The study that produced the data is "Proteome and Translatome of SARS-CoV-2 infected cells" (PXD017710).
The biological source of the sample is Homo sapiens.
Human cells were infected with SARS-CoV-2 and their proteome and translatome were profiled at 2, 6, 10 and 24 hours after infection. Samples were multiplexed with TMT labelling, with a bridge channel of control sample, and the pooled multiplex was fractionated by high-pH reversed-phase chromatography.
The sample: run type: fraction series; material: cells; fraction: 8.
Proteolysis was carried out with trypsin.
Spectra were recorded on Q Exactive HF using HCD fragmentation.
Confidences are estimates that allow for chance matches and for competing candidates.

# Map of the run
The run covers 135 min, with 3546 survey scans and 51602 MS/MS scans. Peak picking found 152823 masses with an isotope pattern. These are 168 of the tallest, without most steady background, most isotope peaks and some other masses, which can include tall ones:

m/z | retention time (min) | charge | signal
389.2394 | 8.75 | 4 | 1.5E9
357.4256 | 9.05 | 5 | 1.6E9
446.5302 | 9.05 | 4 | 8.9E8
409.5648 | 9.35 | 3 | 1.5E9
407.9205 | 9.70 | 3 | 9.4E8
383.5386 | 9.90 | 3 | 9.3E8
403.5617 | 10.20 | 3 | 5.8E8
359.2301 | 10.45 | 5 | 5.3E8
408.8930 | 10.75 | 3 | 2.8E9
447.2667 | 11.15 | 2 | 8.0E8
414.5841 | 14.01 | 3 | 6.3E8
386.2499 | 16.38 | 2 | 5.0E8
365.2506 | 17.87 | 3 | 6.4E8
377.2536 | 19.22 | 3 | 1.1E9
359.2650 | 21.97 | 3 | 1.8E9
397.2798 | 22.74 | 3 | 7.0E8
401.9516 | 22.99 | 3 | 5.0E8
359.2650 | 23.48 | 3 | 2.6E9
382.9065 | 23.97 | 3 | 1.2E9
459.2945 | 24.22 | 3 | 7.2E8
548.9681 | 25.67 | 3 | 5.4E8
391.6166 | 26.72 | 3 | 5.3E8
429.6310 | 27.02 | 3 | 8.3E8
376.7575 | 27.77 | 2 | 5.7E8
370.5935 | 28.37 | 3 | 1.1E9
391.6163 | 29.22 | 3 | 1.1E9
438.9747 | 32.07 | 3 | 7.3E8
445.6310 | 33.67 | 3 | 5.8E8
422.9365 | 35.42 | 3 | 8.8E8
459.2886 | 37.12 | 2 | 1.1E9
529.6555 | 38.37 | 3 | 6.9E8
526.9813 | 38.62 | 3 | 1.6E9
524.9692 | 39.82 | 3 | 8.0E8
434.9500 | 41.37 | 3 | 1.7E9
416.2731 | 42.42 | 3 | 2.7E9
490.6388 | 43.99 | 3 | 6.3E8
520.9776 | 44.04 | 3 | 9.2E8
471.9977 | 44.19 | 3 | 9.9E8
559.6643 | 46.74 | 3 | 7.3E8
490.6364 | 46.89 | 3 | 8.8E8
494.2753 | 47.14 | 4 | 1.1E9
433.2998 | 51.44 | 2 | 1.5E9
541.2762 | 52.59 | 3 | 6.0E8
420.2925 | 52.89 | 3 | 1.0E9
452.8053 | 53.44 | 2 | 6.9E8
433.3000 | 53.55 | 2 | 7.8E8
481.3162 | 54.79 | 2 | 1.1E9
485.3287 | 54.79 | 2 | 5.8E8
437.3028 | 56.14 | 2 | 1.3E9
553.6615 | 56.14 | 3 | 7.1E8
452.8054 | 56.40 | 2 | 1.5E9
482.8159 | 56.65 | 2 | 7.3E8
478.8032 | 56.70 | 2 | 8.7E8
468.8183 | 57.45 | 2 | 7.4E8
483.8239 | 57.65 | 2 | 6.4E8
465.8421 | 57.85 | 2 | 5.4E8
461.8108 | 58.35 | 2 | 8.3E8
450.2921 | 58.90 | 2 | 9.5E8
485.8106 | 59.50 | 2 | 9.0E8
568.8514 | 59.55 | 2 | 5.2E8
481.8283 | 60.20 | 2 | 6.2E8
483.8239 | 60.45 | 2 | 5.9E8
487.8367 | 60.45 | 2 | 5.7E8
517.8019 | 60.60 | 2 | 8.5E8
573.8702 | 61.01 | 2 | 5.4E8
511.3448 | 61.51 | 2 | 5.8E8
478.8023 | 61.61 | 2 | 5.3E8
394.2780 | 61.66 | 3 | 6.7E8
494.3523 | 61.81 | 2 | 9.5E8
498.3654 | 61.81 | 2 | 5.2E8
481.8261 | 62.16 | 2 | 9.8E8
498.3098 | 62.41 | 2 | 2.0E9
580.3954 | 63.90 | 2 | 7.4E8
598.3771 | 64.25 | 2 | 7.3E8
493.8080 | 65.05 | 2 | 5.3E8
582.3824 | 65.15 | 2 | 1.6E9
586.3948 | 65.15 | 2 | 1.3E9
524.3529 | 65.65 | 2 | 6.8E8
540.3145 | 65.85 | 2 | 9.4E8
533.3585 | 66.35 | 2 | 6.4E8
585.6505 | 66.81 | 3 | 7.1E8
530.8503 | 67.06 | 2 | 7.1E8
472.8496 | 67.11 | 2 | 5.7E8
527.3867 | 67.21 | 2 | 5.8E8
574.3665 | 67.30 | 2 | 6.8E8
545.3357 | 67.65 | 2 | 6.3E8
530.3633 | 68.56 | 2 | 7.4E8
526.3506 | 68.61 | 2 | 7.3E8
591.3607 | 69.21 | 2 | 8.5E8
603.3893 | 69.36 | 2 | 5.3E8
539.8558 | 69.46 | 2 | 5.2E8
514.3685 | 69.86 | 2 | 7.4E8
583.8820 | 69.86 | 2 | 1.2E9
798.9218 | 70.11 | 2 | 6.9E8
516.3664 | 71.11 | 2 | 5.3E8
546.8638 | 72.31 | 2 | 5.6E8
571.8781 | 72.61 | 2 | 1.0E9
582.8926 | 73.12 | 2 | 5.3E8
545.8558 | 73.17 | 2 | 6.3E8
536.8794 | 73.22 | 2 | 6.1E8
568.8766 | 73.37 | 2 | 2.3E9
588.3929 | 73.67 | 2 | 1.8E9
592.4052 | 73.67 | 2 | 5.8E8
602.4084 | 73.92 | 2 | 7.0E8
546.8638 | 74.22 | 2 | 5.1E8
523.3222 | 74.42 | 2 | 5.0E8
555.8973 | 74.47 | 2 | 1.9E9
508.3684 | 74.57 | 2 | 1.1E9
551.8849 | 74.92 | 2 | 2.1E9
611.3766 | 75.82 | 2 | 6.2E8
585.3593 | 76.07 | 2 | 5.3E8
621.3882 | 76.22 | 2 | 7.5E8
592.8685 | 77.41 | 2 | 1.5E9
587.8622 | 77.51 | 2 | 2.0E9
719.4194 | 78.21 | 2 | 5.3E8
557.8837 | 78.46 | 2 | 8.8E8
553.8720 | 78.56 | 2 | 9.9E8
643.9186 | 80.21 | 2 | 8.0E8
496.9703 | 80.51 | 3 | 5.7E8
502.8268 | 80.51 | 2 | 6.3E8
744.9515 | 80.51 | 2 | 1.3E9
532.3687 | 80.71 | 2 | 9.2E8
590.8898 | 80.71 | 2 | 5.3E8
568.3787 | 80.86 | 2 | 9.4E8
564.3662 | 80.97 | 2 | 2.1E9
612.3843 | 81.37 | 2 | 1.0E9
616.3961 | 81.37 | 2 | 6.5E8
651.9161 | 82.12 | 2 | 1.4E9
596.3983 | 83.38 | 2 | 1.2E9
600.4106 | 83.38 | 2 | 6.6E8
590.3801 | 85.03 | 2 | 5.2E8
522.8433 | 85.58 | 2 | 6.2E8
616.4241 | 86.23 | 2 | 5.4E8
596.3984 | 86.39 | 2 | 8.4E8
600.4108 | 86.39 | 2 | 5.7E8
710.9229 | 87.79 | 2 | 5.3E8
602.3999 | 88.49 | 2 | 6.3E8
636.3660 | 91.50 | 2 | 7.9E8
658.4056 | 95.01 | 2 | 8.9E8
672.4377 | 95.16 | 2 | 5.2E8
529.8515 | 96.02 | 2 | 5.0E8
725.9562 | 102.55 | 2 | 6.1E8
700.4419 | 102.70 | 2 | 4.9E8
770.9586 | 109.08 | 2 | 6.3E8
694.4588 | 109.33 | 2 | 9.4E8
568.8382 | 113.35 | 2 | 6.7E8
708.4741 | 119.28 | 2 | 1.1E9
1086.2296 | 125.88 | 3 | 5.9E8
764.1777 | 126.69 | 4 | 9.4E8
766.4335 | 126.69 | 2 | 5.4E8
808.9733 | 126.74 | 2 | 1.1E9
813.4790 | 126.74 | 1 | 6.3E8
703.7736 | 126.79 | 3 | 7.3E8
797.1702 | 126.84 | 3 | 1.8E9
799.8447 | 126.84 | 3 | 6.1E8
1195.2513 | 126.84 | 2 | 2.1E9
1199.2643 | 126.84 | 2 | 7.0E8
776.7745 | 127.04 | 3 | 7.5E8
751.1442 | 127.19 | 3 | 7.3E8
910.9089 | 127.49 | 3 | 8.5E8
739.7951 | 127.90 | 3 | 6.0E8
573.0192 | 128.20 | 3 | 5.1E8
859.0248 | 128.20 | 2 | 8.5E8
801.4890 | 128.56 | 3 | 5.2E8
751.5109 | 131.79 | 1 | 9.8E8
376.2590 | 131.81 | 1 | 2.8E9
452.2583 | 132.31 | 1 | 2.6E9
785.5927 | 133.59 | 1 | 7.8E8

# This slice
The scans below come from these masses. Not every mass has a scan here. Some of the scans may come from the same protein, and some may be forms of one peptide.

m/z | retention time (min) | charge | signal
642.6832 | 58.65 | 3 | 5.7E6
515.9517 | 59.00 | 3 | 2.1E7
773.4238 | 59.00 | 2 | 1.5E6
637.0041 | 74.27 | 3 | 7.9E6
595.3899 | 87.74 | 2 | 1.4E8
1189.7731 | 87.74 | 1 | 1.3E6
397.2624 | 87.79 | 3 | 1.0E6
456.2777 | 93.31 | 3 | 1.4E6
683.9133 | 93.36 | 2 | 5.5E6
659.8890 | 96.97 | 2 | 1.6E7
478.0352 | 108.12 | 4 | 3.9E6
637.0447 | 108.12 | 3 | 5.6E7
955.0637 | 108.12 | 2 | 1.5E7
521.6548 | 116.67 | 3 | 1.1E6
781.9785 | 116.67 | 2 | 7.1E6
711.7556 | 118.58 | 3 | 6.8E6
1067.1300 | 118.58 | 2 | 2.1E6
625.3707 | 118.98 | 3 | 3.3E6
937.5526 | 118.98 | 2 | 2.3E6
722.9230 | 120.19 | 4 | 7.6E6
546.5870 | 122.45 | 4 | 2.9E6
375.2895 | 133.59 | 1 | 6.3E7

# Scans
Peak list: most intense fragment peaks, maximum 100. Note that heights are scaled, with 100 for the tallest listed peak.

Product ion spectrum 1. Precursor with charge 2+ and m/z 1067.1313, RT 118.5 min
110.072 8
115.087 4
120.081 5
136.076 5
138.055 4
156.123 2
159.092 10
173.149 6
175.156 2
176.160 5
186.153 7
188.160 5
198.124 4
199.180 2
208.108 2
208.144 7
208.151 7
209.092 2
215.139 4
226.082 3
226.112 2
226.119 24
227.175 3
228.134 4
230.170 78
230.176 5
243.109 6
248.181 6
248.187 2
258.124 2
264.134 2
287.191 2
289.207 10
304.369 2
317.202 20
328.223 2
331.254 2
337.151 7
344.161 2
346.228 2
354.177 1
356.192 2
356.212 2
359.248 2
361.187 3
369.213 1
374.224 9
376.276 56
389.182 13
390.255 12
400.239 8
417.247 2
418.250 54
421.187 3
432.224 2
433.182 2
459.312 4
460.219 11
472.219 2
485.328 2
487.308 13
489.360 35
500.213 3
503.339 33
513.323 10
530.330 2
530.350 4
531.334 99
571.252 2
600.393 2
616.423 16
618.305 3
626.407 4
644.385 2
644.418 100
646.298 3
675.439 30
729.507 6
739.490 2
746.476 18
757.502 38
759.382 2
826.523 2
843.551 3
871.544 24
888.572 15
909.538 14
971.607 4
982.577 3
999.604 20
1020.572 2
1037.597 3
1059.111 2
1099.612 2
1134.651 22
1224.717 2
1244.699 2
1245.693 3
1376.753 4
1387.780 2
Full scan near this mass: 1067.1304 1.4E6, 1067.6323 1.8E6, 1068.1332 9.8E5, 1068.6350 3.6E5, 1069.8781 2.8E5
What it could be:
* (+229.16)-STLLINQPQYAWLK(+229.16) (near certain, 99%)
From: Alpha-aminoadipic semialdehyde dehydrogenase (ALDH7A1, P49419)
Labelled peaks:
136.076 → imm. Y
159.092 → imm. W
198.124 → QP-CO internal
199.180 → LL-CO internal
215.139 → TL internal
226.119 → QP internal
227.175 → LL internal
228.134 → IN internal
230.170 → whole tag
243.109 → NQ internal
258.124 → AW internal
289.207 → a1
317.202 → b1
328.223 → TLL internal
354.177 → QPQ internal
356.192 → INQ internal
359.248 → y1-NH3
376.276 → y1
389.182 → PQY internal
390.255 → a2
400.239 → b2-H2O
418.250 → b2
421.187 → YAW internal
460.219 → PQYA internal
489.360 → y2
503.339 → a3
513.323 → b3-H2O
531.334 → b3
616.423 → a4
626.407 → b4-H2O
644.418 → b4
646.298 → PQYAW internal
675.439 → y3
729.507 → a5
739.490 → b5-H2O
746.476 → y4
757.502 → b5
759.382 → PQYAWL internal
843.551 → a6
871.544 → b6
909.538 → y5
971.607 → a7
982.577 → b7-NH3
999.604 → b7
1020.572 → y6-NH3
1037.597 → y6
1134.651 → y7
1224.717 → b9
1245.693 → y8-NH3
1376.753 → y9
1387.780 → b10

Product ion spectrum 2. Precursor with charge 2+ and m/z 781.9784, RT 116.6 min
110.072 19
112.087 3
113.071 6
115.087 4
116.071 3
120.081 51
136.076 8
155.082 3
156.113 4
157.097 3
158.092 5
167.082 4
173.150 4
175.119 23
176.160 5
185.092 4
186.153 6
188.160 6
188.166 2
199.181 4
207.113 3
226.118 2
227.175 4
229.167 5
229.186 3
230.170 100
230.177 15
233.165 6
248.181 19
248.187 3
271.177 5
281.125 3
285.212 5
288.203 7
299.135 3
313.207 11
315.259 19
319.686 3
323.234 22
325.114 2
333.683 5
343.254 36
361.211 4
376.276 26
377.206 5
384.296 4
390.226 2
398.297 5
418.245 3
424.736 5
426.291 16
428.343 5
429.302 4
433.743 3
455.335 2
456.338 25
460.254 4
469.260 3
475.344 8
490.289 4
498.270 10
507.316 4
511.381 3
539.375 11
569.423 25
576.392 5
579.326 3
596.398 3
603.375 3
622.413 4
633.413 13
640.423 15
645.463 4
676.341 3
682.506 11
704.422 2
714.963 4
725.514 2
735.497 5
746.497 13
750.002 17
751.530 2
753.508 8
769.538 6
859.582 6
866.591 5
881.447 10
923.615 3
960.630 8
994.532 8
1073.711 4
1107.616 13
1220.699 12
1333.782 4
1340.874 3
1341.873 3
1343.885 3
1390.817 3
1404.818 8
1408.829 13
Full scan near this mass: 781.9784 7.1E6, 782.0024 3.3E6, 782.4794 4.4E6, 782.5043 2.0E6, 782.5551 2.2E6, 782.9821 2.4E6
What it could be:
* (+229.16)-LILISTNGSFIR (near certain, 99%)
From: WD repeat-containing protein 82 (WDR82, Q6UXN9)
Labelled peaks:
112.087 → imm. R-NH3
120.081 → imm. F
158.092 → y1-NH3
175.119 → y1
230.170 → whole tag
271.177 → y2-NH3
288.203 → y2
315.259 → a1
343.254 → b1
418.245 → y3-NH3
428.343 → a2
456.338 → b2
569.423 → b3
579.326 → y5
676.341 → y6-NH3
682.506 → b4
751.530 → b5-H2O
769.538 → b5
881.447 → y8
994.532 → y9
1107.616 → y10
1220.699 → y11

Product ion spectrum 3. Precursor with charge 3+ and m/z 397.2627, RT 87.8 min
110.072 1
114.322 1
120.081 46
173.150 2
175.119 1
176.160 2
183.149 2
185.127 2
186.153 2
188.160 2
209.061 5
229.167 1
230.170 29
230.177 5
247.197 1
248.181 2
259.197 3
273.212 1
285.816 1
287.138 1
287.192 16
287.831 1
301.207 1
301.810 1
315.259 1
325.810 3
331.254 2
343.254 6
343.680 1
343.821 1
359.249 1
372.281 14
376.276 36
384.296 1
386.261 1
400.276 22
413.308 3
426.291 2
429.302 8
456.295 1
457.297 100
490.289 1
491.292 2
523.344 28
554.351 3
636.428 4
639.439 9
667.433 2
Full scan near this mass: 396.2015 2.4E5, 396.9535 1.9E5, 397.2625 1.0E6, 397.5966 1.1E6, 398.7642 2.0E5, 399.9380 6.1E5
What it could be:
* (+229.16)-GLGPLFK(+229.16) (near certain, 99%)
From: Coatomer subunit gamma-1 (COPG1, Q9Y678)
Labelled peaks:
120.081 → imm. F
230.170 → whole tag
259.197 → a1
287.192 → b1
359.249 → y1-NH3
372.281 → a2
376.276 → y1
400.276 → b2
429.302 → a3
457.297 → b3
523.344 → y2
554.351 → b4
636.428 → y3
639.439 → a5
667.433 → b5

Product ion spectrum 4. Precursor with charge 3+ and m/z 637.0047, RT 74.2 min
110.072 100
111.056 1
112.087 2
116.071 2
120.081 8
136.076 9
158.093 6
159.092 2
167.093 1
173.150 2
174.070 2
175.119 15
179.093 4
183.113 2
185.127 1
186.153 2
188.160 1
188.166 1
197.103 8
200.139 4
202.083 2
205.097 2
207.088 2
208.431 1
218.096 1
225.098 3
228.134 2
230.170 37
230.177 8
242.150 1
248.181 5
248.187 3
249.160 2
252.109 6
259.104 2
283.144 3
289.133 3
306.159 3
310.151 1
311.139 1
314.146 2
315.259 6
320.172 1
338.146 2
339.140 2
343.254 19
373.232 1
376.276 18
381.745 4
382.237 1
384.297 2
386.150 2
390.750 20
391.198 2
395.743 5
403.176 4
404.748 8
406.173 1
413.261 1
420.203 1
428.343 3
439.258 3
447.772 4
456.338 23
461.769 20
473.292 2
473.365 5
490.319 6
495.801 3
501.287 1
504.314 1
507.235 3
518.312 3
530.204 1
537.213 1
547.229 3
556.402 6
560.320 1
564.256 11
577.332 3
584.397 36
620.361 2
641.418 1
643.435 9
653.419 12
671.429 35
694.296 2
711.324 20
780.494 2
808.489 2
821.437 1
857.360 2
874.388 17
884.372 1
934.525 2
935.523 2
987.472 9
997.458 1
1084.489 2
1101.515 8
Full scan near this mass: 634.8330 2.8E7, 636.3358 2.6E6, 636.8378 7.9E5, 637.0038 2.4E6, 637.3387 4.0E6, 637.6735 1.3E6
What it could be:
* (+229.16)-LLQSHNLYFGSNMR (near certain, 99%)
From: Nuclear pore complex protein Nup85 (NUP85, Q9BW27)
Labelled peaks:
110.072 → imm. H
112.087 → imm. R-NH3
120.081 → imm. F
136.076 → imm. Y
158.093 → y1-NH3
175.119 → y1
197.103 → SH-CO internal
200.139 → NL-CO internal
202.083 → SN internal
205.097 → FG internal
207.088 → SH-H2O internal
225.098 → SH internal
228.134 → NL internal
230.170 → whole tag
242.150 → LQ internal
252.109 → HN internal
259.104 → GSN internal
283.144 → YF-CO internal
289.133 → y2-NH3
306.159 → y2
311.139 → YF internal
315.259 → a1
339.140 → SHN internal
343.254 → b1
391.198 → NLY internal
395.743 → b5-H2O++
403.176 → y3-NH3
404.748 → b5++
406.173 → FGSN internal
420.203 → y3
428.343 → a2
456.338 → b2
461.769 → b6++
507.235 → y4
518.312 → b7++
547.229 → y5-NH3
556.402 → a3
564.256 → y5
584.397 → b3
643.435 → a4
653.419 → b4-H2O
671.429 → b4
694.296 → y6-NH3
711.324 → y6
780.494 → a5
808.489 → b5
857.360 → y7-NH3
874.388 → y7
987.472 → y8
1084.489 → y9-NH3
1101.515 → y9

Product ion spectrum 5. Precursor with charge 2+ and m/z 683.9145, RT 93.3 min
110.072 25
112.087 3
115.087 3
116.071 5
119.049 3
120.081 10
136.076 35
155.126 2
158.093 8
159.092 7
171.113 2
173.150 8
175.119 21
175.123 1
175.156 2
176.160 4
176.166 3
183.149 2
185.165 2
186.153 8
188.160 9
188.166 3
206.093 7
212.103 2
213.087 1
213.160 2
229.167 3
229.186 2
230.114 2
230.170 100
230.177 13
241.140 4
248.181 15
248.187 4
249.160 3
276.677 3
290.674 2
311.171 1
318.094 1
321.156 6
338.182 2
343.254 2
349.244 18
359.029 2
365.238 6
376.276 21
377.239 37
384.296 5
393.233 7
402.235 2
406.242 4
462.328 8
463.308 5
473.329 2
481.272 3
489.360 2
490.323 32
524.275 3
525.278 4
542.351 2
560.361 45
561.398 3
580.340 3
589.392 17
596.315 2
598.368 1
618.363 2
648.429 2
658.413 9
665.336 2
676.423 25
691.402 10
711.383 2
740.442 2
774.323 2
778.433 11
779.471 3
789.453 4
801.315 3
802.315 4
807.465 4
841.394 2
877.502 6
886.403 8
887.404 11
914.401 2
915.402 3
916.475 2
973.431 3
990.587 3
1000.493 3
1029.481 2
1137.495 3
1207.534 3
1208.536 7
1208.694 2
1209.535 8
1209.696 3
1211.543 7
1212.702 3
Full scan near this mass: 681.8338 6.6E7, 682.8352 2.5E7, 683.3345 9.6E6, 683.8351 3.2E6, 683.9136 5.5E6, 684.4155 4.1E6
What it could be:
* (+229.16)-FLVSMPSK(+229.16) (near certain, 99%)
From: Probable RNA-binding protein EIF1AD (EIF1AD, Q8N9N8)
Labelled peaks:
120.081 → imm. F
230.170 → whole tag
349.244 → a1
376.276 → y1
377.239 → b1
462.328 → a2
463.308 → y2
490.323 → b2
542.351 → y3-H2O
560.361 → y3
561.398 → a3
589.392 → b3
648.429 → a4
658.413 → b4-H2O
676.423 → b4
691.402 → y4
778.433 → y5
779.471 → a5
789.453 → b5-H2O
807.465 → b5
877.502 → y6
990.587 → y7

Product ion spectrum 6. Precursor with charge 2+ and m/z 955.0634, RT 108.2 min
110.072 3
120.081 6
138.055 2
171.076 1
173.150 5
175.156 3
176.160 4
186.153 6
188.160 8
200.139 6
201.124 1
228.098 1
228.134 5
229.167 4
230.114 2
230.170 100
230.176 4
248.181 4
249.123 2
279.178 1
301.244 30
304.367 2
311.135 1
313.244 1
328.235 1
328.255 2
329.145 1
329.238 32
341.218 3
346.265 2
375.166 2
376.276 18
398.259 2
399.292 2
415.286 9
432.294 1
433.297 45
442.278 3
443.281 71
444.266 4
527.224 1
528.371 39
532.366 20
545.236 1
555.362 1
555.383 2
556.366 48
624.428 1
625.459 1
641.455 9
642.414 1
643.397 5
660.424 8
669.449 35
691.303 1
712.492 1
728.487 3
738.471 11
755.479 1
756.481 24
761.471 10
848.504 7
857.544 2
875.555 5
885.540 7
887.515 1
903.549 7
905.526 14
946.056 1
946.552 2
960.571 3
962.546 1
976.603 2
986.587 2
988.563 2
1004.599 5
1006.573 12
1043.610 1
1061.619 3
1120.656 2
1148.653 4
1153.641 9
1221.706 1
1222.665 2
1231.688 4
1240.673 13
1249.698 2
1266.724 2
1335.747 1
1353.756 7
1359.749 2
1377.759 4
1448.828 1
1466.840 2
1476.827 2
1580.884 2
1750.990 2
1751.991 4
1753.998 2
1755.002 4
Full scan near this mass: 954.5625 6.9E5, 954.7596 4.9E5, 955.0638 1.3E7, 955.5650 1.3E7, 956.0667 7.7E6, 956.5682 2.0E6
What it could be:
* (+229.16)-VNLLSFTGSTQVGK(+229.16) (near certain, 99%)
From: Alpha-aminoadipic semialdehyde dehydrogenase (ALDH7A1, P49419)
Labelled peaks:
120.081 → imm. F
200.139 → NL-CO internal
201.124 → LS internal
228.134 → NL internal
230.114 → TQ internal
230.170 → whole tag
249.123 → FT internal
301.244 → a1
329.238 → b1
341.218 → NLL internal
376.276 → y1
415.286 → a2
433.297 → y2
443.281 → b2
444.266 → y7-H2O++
528.371 → a3
532.366 → y3
556.366 → b3
641.455 → a4
642.414 → y4-H2O
643.397 → y4-NH3
660.424 → y4
669.449 → b4
728.487 → a5
738.471 → b5-H2O
756.481 → b5
761.471 → y5
848.504 → y6
875.555 → a6
885.540 → b6-H2O
887.515 → y7-H2O
903.549 → b6
905.526 → y7
946.056 → precursor-H2O++
946.552 → precursor-NH3++
976.603 → a7
986.587 → b7-H2O
988.563 → y8-H2O
1004.599 → b7
1006.573 → y8
1043.610 → b8-H2O
1061.619 → b8
1120.656 → a9
1148.653 → b9
1153.641 → y9
1221.706 → a10
1222.665 → y10-H2O
1231.688 → b10-H2O
1240.673 → y10
1249.698 → b10
1335.747 → y11-H2O
1353.756 → y11
1359.749 → b11-H2O
1377.759 → b11
1448.828 → y12-H2O
1466.840 → y12
1476.827 → b12
1580.884 → y13

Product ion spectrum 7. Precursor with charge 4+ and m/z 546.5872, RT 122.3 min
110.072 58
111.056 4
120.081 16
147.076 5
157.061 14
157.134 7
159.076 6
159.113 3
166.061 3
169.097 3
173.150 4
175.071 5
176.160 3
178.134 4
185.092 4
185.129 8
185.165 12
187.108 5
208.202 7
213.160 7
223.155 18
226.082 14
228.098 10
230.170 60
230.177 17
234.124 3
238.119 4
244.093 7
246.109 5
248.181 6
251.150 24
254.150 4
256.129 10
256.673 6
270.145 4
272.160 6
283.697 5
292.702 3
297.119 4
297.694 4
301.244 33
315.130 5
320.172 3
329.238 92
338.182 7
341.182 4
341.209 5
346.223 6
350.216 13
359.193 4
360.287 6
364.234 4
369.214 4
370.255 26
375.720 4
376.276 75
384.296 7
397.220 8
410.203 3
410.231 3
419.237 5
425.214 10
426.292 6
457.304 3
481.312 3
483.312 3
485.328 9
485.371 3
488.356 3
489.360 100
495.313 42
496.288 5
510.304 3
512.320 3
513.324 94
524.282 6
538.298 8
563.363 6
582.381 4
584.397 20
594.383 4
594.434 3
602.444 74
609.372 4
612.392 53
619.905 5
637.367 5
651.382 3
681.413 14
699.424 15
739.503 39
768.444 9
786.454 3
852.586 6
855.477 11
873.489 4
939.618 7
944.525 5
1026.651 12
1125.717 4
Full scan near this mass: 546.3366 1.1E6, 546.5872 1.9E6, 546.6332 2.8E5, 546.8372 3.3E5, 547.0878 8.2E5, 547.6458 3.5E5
What it could be:
* (+229.16)-VPSVSSSALVSSLHLLK(+229.16) with an M+1 precursor (near certain, 99%)
From: Coatomer subunit gamma-1 (COPG1, Q9Y678)
Labelled peaks:
110.072 → imm. H
147.076 → SS-CO internal
157.061 → SS-H2O internal
157.134 → AL-CO internal
159.076 → SA internal
159.113 → SV-CO internal
169.097 → SV-H2O internal
175.071 → SS internal
185.092 → PS internal
185.129 → AL internal
185.165 → LV-CO internal
187.108 → SV internal
213.160 → LV internal
223.155 → LH-CO internal
228.098 → SSA-H2O internal
230.170 → whole tag
246.109 → SSA internal
251.150 → LH internal
254.150 → SAL-H2O internal
272.160 → SAL internal
301.244 → a1
320.172 → SLH-H2O internal
329.238 → b1
338.182 → SLH internal
359.193 → SSAL internal
364.234 → LHL internal
370.255 → y4++
376.276 → y1
425.214 → SSLH internal
426.292 → b2
485.328 → a3
489.360 → y2
513.324 → b3
563.363 → y8++
584.397 → a4
594.383 → b4-H2O
602.444 → y3
612.392 → b4
619.905 → y9++
681.413 → b5-H2O
699.424 → b5
739.503 → y4
768.444 → b6-H2O
786.454 → b6
852.586 → y5
855.477 → b7-H2O
873.489 → b7
939.618 → y6
944.525 → b8
1026.651 → y7
1125.717 → y8

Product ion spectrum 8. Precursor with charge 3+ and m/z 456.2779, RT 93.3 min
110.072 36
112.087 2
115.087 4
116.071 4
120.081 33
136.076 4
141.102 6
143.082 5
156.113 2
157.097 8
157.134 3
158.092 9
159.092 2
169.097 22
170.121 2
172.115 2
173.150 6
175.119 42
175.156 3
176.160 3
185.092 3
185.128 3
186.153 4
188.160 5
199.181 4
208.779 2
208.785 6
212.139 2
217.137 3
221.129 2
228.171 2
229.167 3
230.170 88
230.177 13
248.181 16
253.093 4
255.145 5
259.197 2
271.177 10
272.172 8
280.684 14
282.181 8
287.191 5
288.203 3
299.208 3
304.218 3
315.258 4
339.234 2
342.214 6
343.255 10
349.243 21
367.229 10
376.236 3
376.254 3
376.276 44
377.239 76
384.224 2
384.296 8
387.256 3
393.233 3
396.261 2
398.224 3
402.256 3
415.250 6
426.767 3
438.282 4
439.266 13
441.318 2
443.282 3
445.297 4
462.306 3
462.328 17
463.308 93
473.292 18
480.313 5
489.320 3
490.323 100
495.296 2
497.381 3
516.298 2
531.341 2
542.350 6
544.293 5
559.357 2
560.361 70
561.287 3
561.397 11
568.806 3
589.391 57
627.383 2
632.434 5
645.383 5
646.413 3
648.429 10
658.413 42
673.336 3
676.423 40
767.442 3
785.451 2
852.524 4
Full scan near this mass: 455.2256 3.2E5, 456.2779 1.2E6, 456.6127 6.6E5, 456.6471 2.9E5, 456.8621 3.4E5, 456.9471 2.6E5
Same neutral mass as scan 5, in a different charge state and at about the same time. Shared peaks include scan 5's b1, b2, b3, b4, y1, y2 and y3.
What it could be:
* (+229.16)-FLVSMPSK(+229.16) (near certain, 99%)
From: Probable RNA-binding protein EIF1AD (EIF1AD, Q8N9N8)
Labelled peaks:
120.081 → imm. F
157.097 → PS-CO internal
185.092 → PS internal
230.170 → whole tag
272.172 → y3-NH3++
280.684 → y3++
349.243 → a1
376.276 → y1
377.239 → b1
445.297 → y2-H2O
462.328 → a2
463.308 → y2
490.323 → b2
542.350 → y3-H2O
560.361 → y3
561.397 → a3
589.391 → b3
648.429 → a4
658.413 → b4-H2O
676.423 → b4

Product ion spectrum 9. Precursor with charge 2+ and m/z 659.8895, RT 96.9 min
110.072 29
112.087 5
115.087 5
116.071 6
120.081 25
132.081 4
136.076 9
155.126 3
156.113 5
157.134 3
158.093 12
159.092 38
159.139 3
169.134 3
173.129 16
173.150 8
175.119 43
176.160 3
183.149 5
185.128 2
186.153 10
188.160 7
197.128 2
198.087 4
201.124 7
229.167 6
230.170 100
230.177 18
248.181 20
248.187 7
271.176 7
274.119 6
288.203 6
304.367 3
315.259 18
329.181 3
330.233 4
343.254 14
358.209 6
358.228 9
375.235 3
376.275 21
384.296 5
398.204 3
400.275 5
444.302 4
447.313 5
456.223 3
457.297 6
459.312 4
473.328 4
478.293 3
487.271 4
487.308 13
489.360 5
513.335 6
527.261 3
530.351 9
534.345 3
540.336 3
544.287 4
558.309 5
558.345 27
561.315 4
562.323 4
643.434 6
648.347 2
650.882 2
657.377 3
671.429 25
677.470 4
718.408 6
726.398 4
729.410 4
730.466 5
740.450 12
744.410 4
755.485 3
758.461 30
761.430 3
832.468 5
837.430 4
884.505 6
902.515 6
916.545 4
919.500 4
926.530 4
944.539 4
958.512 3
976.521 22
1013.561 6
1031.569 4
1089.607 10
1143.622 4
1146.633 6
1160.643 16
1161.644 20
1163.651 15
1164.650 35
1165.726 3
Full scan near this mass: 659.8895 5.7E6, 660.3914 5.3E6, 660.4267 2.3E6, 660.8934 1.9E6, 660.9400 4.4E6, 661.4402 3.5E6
What it could be:
* (+229.16)-LGSALSWSIR (near certain, 99%)
From: Nuclear pore complex protein Nup85 (NUP85, Q9BW27)
Labelled peaks:
112.087 → imm. R-NH3
158.093 → y1-NH3
159.092 → imm. W
175.119 → y1
230.170 → whole tag
271.176 → y2-NH3
288.203 → y2
315.259 → a1
329.181 → GSAL internal
343.254 → b1
358.209 → y3-NH3
375.235 → y3
400.275 → b2
459.312 → a3
487.308 → b3
530.351 → a4
540.336 → b4-H2O
544.287 → y4-NH3
558.345 → b4
561.315 → y4
643.434 → a5
648.347 → y5
650.882 → precursor-H2O++
671.429 → b5
730.466 → a6
740.450 → b6-H2O
744.410 → y6-NH3
758.461 → b6
761.430 → y6
832.468 → y7
916.545 → a7
919.500 → y8
926.530 → b7-H2O
944.539 → b7
958.512 → y9-H2O
976.521 → y9
1013.561 → b8-H2O
1031.569 → b8

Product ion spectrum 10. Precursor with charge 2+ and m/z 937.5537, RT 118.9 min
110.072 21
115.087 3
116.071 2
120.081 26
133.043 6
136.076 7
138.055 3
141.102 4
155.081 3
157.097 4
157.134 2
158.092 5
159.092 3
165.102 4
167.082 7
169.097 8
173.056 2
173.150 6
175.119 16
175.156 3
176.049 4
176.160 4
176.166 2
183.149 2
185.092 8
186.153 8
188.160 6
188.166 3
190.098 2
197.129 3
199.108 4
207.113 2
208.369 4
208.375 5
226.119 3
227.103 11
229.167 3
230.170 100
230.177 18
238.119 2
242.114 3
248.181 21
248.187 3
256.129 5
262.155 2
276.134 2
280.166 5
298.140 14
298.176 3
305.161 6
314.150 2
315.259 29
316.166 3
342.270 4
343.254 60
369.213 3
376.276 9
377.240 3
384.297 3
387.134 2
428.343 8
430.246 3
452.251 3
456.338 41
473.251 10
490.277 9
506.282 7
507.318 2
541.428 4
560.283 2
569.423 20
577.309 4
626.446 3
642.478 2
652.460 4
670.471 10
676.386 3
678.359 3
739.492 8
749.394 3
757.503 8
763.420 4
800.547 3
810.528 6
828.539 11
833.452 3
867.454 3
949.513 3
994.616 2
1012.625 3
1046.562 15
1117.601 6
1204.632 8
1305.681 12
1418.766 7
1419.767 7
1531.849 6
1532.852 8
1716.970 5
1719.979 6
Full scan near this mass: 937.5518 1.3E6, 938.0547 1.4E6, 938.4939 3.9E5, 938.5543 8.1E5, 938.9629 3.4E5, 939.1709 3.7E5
What it could be:
* (+229.16)-LLLTSAPSLATSPAFR (near certain, 99%)
From: Alpha-N-acetylglucosaminidase (NAGLU, P54802)
Labelled peaks:
120.081 → imm. F
141.102 → AP-CO internal
157.097 → PS-CO internal
158.092 → y1-NH3
167.082 → PS-H2O internal
169.097 → AP internal
175.119 → y1
185.092 → PS internal
230.170 → whole tag
238.119 → SAP-H2O internal
256.129 → SAP internal
280.166 → PSL-H2O internal
298.176 → PSL internal
305.161 → y2-NH3
315.259 → a1
316.166 → PAF internal
343.254 → b1
369.213 → APSL internal
428.343 → a2
456.338 → b2
473.251 → y4-NH3
490.277 → y4
541.428 → a3
560.283 → y5-NH3
569.423 → b3
577.309 → y5
642.478 → a4
652.460 → b4-H2O
670.471 → b4
678.359 → y6
739.492 → b5-H2O
749.394 → y7
757.503 → b5
800.547 → a6
810.528 → b6-H2O
828.539 → b6
949.513 → y9
994.616 → b8-H2O
1012.625 → b8
1046.562 → y10
1117.601 → y11
1204.632 → y12
1305.681 → y13
1418.766 → y14
1419.767 → y14 isotope
1531.849 → y15
1532.852 → y15 isotope

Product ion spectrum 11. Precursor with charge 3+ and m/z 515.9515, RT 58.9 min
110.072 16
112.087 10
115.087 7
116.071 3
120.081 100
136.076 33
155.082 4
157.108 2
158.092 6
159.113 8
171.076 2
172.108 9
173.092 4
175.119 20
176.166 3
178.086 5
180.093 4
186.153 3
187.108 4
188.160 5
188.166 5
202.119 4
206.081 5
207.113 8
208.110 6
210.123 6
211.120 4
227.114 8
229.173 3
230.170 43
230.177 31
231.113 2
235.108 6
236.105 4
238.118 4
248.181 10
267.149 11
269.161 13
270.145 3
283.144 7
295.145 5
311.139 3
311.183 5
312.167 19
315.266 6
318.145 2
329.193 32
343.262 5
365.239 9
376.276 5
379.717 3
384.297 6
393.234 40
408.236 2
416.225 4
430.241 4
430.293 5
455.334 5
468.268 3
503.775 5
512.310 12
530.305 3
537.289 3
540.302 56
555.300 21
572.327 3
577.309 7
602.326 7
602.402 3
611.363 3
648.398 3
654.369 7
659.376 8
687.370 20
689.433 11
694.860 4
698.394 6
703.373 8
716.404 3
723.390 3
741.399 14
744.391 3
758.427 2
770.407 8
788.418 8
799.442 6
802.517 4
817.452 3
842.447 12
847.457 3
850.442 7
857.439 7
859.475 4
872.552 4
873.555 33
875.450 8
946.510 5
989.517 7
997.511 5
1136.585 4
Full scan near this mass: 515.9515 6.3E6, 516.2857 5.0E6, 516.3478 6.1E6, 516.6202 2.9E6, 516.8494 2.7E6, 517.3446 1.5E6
What it could be:
* (+229.16)-YFFTSVSRPGR (near certain, 99%)
From: HLA class I histocompatibility antigen, A alpha chain (HLA-A, P04439)
Labelled peaks:
112.087 → imm. R-NH3
120.081 → imm. F
136.076 → imm. Y
155.082 → PG internal
157.108 → y1-H2O
158.092 → y1-NH3
159.113 → SV-CO internal
175.119 → y1
187.108 → SV internal
230.170 → whole tag
267.149 → FF-CO internal
295.145 → FF internal
311.183 → y3-H2O
312.167 → y3-NH3
329.193 → y3
365.239 → a1
379.717 → y7++
393.234 → b1
430.241 → y8++
468.268 → y4-NH3
503.775 → y9++
512.310 → a2
540.302 → b2
555.300 → y5-NH3
572.327 → y5
577.309 → y10++
654.369 → y6-NH3
659.376 → a3
687.370 → b3
741.399 → y7-NH3
758.427 → y7
770.407 → b4-H2O
788.418 → b4
842.447 → y8-NH3
847.457 → a5
857.439 → b5-H2O
859.475 → y8
875.450 → b5
989.517 → y9-NH3
1136.585 → y10-NH3

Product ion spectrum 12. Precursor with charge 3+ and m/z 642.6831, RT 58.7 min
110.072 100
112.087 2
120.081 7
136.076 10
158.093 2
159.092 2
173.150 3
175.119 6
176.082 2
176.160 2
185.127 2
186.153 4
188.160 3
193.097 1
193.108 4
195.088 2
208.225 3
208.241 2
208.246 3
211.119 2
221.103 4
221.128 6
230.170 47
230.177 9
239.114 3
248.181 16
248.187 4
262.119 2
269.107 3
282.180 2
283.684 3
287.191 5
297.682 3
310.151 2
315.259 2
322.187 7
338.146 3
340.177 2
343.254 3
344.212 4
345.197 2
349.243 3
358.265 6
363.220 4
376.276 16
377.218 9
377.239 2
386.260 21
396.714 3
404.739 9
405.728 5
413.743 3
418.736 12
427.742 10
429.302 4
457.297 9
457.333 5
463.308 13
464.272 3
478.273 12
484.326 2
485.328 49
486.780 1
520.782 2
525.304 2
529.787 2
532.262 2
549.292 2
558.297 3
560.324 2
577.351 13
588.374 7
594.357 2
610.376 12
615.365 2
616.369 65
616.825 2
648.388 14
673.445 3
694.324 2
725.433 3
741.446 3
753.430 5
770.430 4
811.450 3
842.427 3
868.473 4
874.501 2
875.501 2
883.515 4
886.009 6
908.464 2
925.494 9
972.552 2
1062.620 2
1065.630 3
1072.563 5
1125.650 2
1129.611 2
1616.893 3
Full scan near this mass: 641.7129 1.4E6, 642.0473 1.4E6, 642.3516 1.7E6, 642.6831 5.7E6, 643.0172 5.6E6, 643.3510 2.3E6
What it could be:
* (+229.16)-GVVMHTFGGYANSK(+229.16) (near certain, 99%)
From: WD repeat-containing protein 82 (WDR82, Q6UXN9)
Labelled peaks:
110.072 → imm. H
120.081 → imm. F
136.076 → imm. Y
211.119 → HT-CO internal
221.103 → HT-H2O internal
230.170 → whole tag
239.114 → HT internal
262.119 → FGG internal
269.107 → MH internal
287.191 → b1
358.265 → a2
376.276 → y1
377.218 → b5++
386.260 → b2
418.736 → b6-H2O++
427.742 → b6++
457.333 → a3
463.308 → y2
485.328 → b3
520.782 → b8-H2O++
529.787 → b8++
549.292 → b9-H2O++
558.297 → b9++
560.324 → y3-NH3
577.351 → y3
588.374 → a4
616.369 → b4
648.388 → y4
725.433 → a5
753.430 → b5
811.450 → y5
868.473 → y6
908.464 → y7-NH3
925.494 → y7
1072.563 → y8

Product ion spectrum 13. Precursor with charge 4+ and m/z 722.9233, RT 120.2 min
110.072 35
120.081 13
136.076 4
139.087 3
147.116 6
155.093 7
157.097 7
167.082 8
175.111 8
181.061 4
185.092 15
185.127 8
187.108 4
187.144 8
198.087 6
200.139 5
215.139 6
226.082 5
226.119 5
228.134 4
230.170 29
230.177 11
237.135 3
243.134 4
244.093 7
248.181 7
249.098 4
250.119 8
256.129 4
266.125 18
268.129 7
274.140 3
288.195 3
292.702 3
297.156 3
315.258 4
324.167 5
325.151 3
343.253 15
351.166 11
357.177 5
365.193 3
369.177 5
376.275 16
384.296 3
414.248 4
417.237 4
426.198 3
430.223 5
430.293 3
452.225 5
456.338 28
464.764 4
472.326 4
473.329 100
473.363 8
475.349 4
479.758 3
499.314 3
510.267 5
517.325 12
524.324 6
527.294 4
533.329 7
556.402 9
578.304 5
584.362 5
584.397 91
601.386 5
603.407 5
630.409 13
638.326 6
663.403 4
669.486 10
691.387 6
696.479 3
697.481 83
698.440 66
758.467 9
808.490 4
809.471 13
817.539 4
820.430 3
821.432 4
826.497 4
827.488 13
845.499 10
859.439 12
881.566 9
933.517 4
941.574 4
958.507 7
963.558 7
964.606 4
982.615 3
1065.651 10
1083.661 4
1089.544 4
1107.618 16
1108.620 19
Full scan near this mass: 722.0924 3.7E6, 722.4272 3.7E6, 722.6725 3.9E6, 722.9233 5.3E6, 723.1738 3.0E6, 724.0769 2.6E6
What it could be: not identified

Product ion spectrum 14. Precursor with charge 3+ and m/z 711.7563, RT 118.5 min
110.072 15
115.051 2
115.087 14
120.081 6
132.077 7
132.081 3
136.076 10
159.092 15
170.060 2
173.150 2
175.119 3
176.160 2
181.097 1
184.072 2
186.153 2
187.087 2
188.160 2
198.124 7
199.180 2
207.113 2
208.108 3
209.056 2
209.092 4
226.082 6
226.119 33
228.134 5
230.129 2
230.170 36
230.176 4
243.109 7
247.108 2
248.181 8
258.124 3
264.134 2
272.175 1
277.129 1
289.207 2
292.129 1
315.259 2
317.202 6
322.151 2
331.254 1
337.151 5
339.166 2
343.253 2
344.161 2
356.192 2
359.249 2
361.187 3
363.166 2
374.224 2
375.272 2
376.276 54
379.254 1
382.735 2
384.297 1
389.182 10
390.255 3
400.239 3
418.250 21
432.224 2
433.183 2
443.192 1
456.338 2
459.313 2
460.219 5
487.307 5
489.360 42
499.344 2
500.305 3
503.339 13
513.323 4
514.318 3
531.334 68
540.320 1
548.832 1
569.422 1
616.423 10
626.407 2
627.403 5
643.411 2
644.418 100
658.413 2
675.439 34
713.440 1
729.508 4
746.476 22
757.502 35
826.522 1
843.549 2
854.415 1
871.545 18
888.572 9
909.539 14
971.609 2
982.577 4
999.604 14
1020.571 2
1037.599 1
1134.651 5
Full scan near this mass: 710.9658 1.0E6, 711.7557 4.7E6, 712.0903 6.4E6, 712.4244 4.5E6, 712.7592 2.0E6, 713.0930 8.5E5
The same neutral mass as scan 1, at another charge and at about the same time. Recurring here: that scan's b7, y1, y2, y3, y4, y5, y6 and y7.
What it could be:
* (+229.16)-STLLINQPQYAWLK(+229.16) (near certain, 99%)
From: Alpha-aminoadipic semialdehyde dehydrogenase (ALDH7A1, P49419)
Labelled peaks:
136.076 → imm. Y
159.092 → imm. W
198.124 → QP-CO internal
226.119 → QP internal
228.134 → IN internal
230.129 → AW-CO internal
230.170 → whole tag
243.109 → NQ internal
258.124 → AW internal
264.134 → QY-CO internal
289.207 → a1
292.129 → QY internal
317.202 → b1
356.192 → INQ internal
359.249 → y1-NH3
363.166 → QYA internal
376.276 → y1
389.182 → PQY internal
390.255 → a2
400.239 → b2-H2O
418.250 → b2
460.219 → PQYA internal
489.360 → y2
503.339 → a3
513.323 → b3-H2O
531.334 → b3
616.423 → a4
626.407 → b4-H2O
644.418 → b4
658.413 → y3-NH3
675.439 → y3
729.508 → a5
746.476 → y4
757.502 → b5
843.549 → a6
871.545 → b6
909.539 → y5
971.609 → a7
982.577 → b7-NH3
999.604 → b7
1020.571 → y6-NH3
1037.599 → y6
1134.651 → y7

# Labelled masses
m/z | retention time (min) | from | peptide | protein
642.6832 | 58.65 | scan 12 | (+229.16)-GVVMHTFGGYANSK(+229.16) | WDR82
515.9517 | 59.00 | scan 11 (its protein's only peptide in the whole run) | (+229.16)-YFFTSVSRPGR | HLA-A (rests on one peptide)
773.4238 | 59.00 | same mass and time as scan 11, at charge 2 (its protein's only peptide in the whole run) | (+229.16)-YFFTSVSRPGR | HLA-A (rests on one peptide)
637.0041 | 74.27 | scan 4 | (+229.16)-LLQSHNLYFGSNMR | NUP85
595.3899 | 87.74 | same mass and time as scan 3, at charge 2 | (+229.16)-GLGPLFK(+229.16) | COPG1
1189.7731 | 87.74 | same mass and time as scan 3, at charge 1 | (+229.16)-GLGPLFK(+229.16) | COPG1
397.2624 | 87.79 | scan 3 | (+229.16)-GLGPLFK(+229.16) | COPG1
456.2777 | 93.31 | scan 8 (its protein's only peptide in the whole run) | (+229.16)-FLVSMPSK(+229.16) | EIF1AD (rests on one peptide)
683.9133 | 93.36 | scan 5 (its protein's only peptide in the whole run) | (+229.16)-FLVSMPSK(+229.16) | EIF1AD (rests on one peptide)
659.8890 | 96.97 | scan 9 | (+229.16)-LGSALSWSIR | NUP85
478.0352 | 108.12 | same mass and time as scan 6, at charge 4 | (+229.16)-VNLLSFTGSTQVGK(+229.16) | ALDH7A1
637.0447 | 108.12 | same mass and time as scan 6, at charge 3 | (+229.16)-VNLLSFTGSTQVGK(+229.16) | ALDH7A1
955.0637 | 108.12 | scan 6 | (+229.16)-VNLLSFTGSTQVGK(+229.16) | ALDH7A1
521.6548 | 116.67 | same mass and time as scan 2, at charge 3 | (+229.16)-LILISTNGSFIR | WDR82
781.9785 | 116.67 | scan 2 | (+229.16)-LILISTNGSFIR | WDR82
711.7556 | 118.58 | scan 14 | (+229.16)-STLLINQPQYAWLK(+229.16) | ALDH7A1
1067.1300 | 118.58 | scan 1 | (+229.16)-STLLINQPQYAWLK(+229.16) | ALDH7A1
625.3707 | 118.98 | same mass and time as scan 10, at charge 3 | (+229.16)-LLLTSAPSLATSPAFR | NAGLU
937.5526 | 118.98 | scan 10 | (+229.16)-LLLTSAPSLATSPAFR | NAGLU
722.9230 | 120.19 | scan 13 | unlabelled | -
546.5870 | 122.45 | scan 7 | (+229.16)-VPSVSSSALVSSLHLLK(+229.16) with an M+1 precursor | COPG1
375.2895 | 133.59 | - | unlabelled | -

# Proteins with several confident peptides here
- Scans 1, 6 and 14: 2 peptides of Alpha-aminoadipic semialdehyde dehydrogenase (ALDH7A1, P49419). These scans cover residues 30-43 and 267-280 of its 539 residues.
- Scans 2 and 12: 2 peptides of WD repeat-containing protein 82 (WDR82, Q6UXN9). These scans cover residues 208-219 and 226-239 of its 313 residues.
- Scans 3 and 7: 2 peptides of Coatomer subunit gamma-1 (COPG1, Q9Y678). These scans cover residues 152-168 and 625-631 of its 874 residues.
- Scans 4 and 9: 2 peptides of Nuclear pore complex protein Nup85 (NUP85, Q9BW27). These scans cover residues 386-399 and 483-492 of its 656 residues.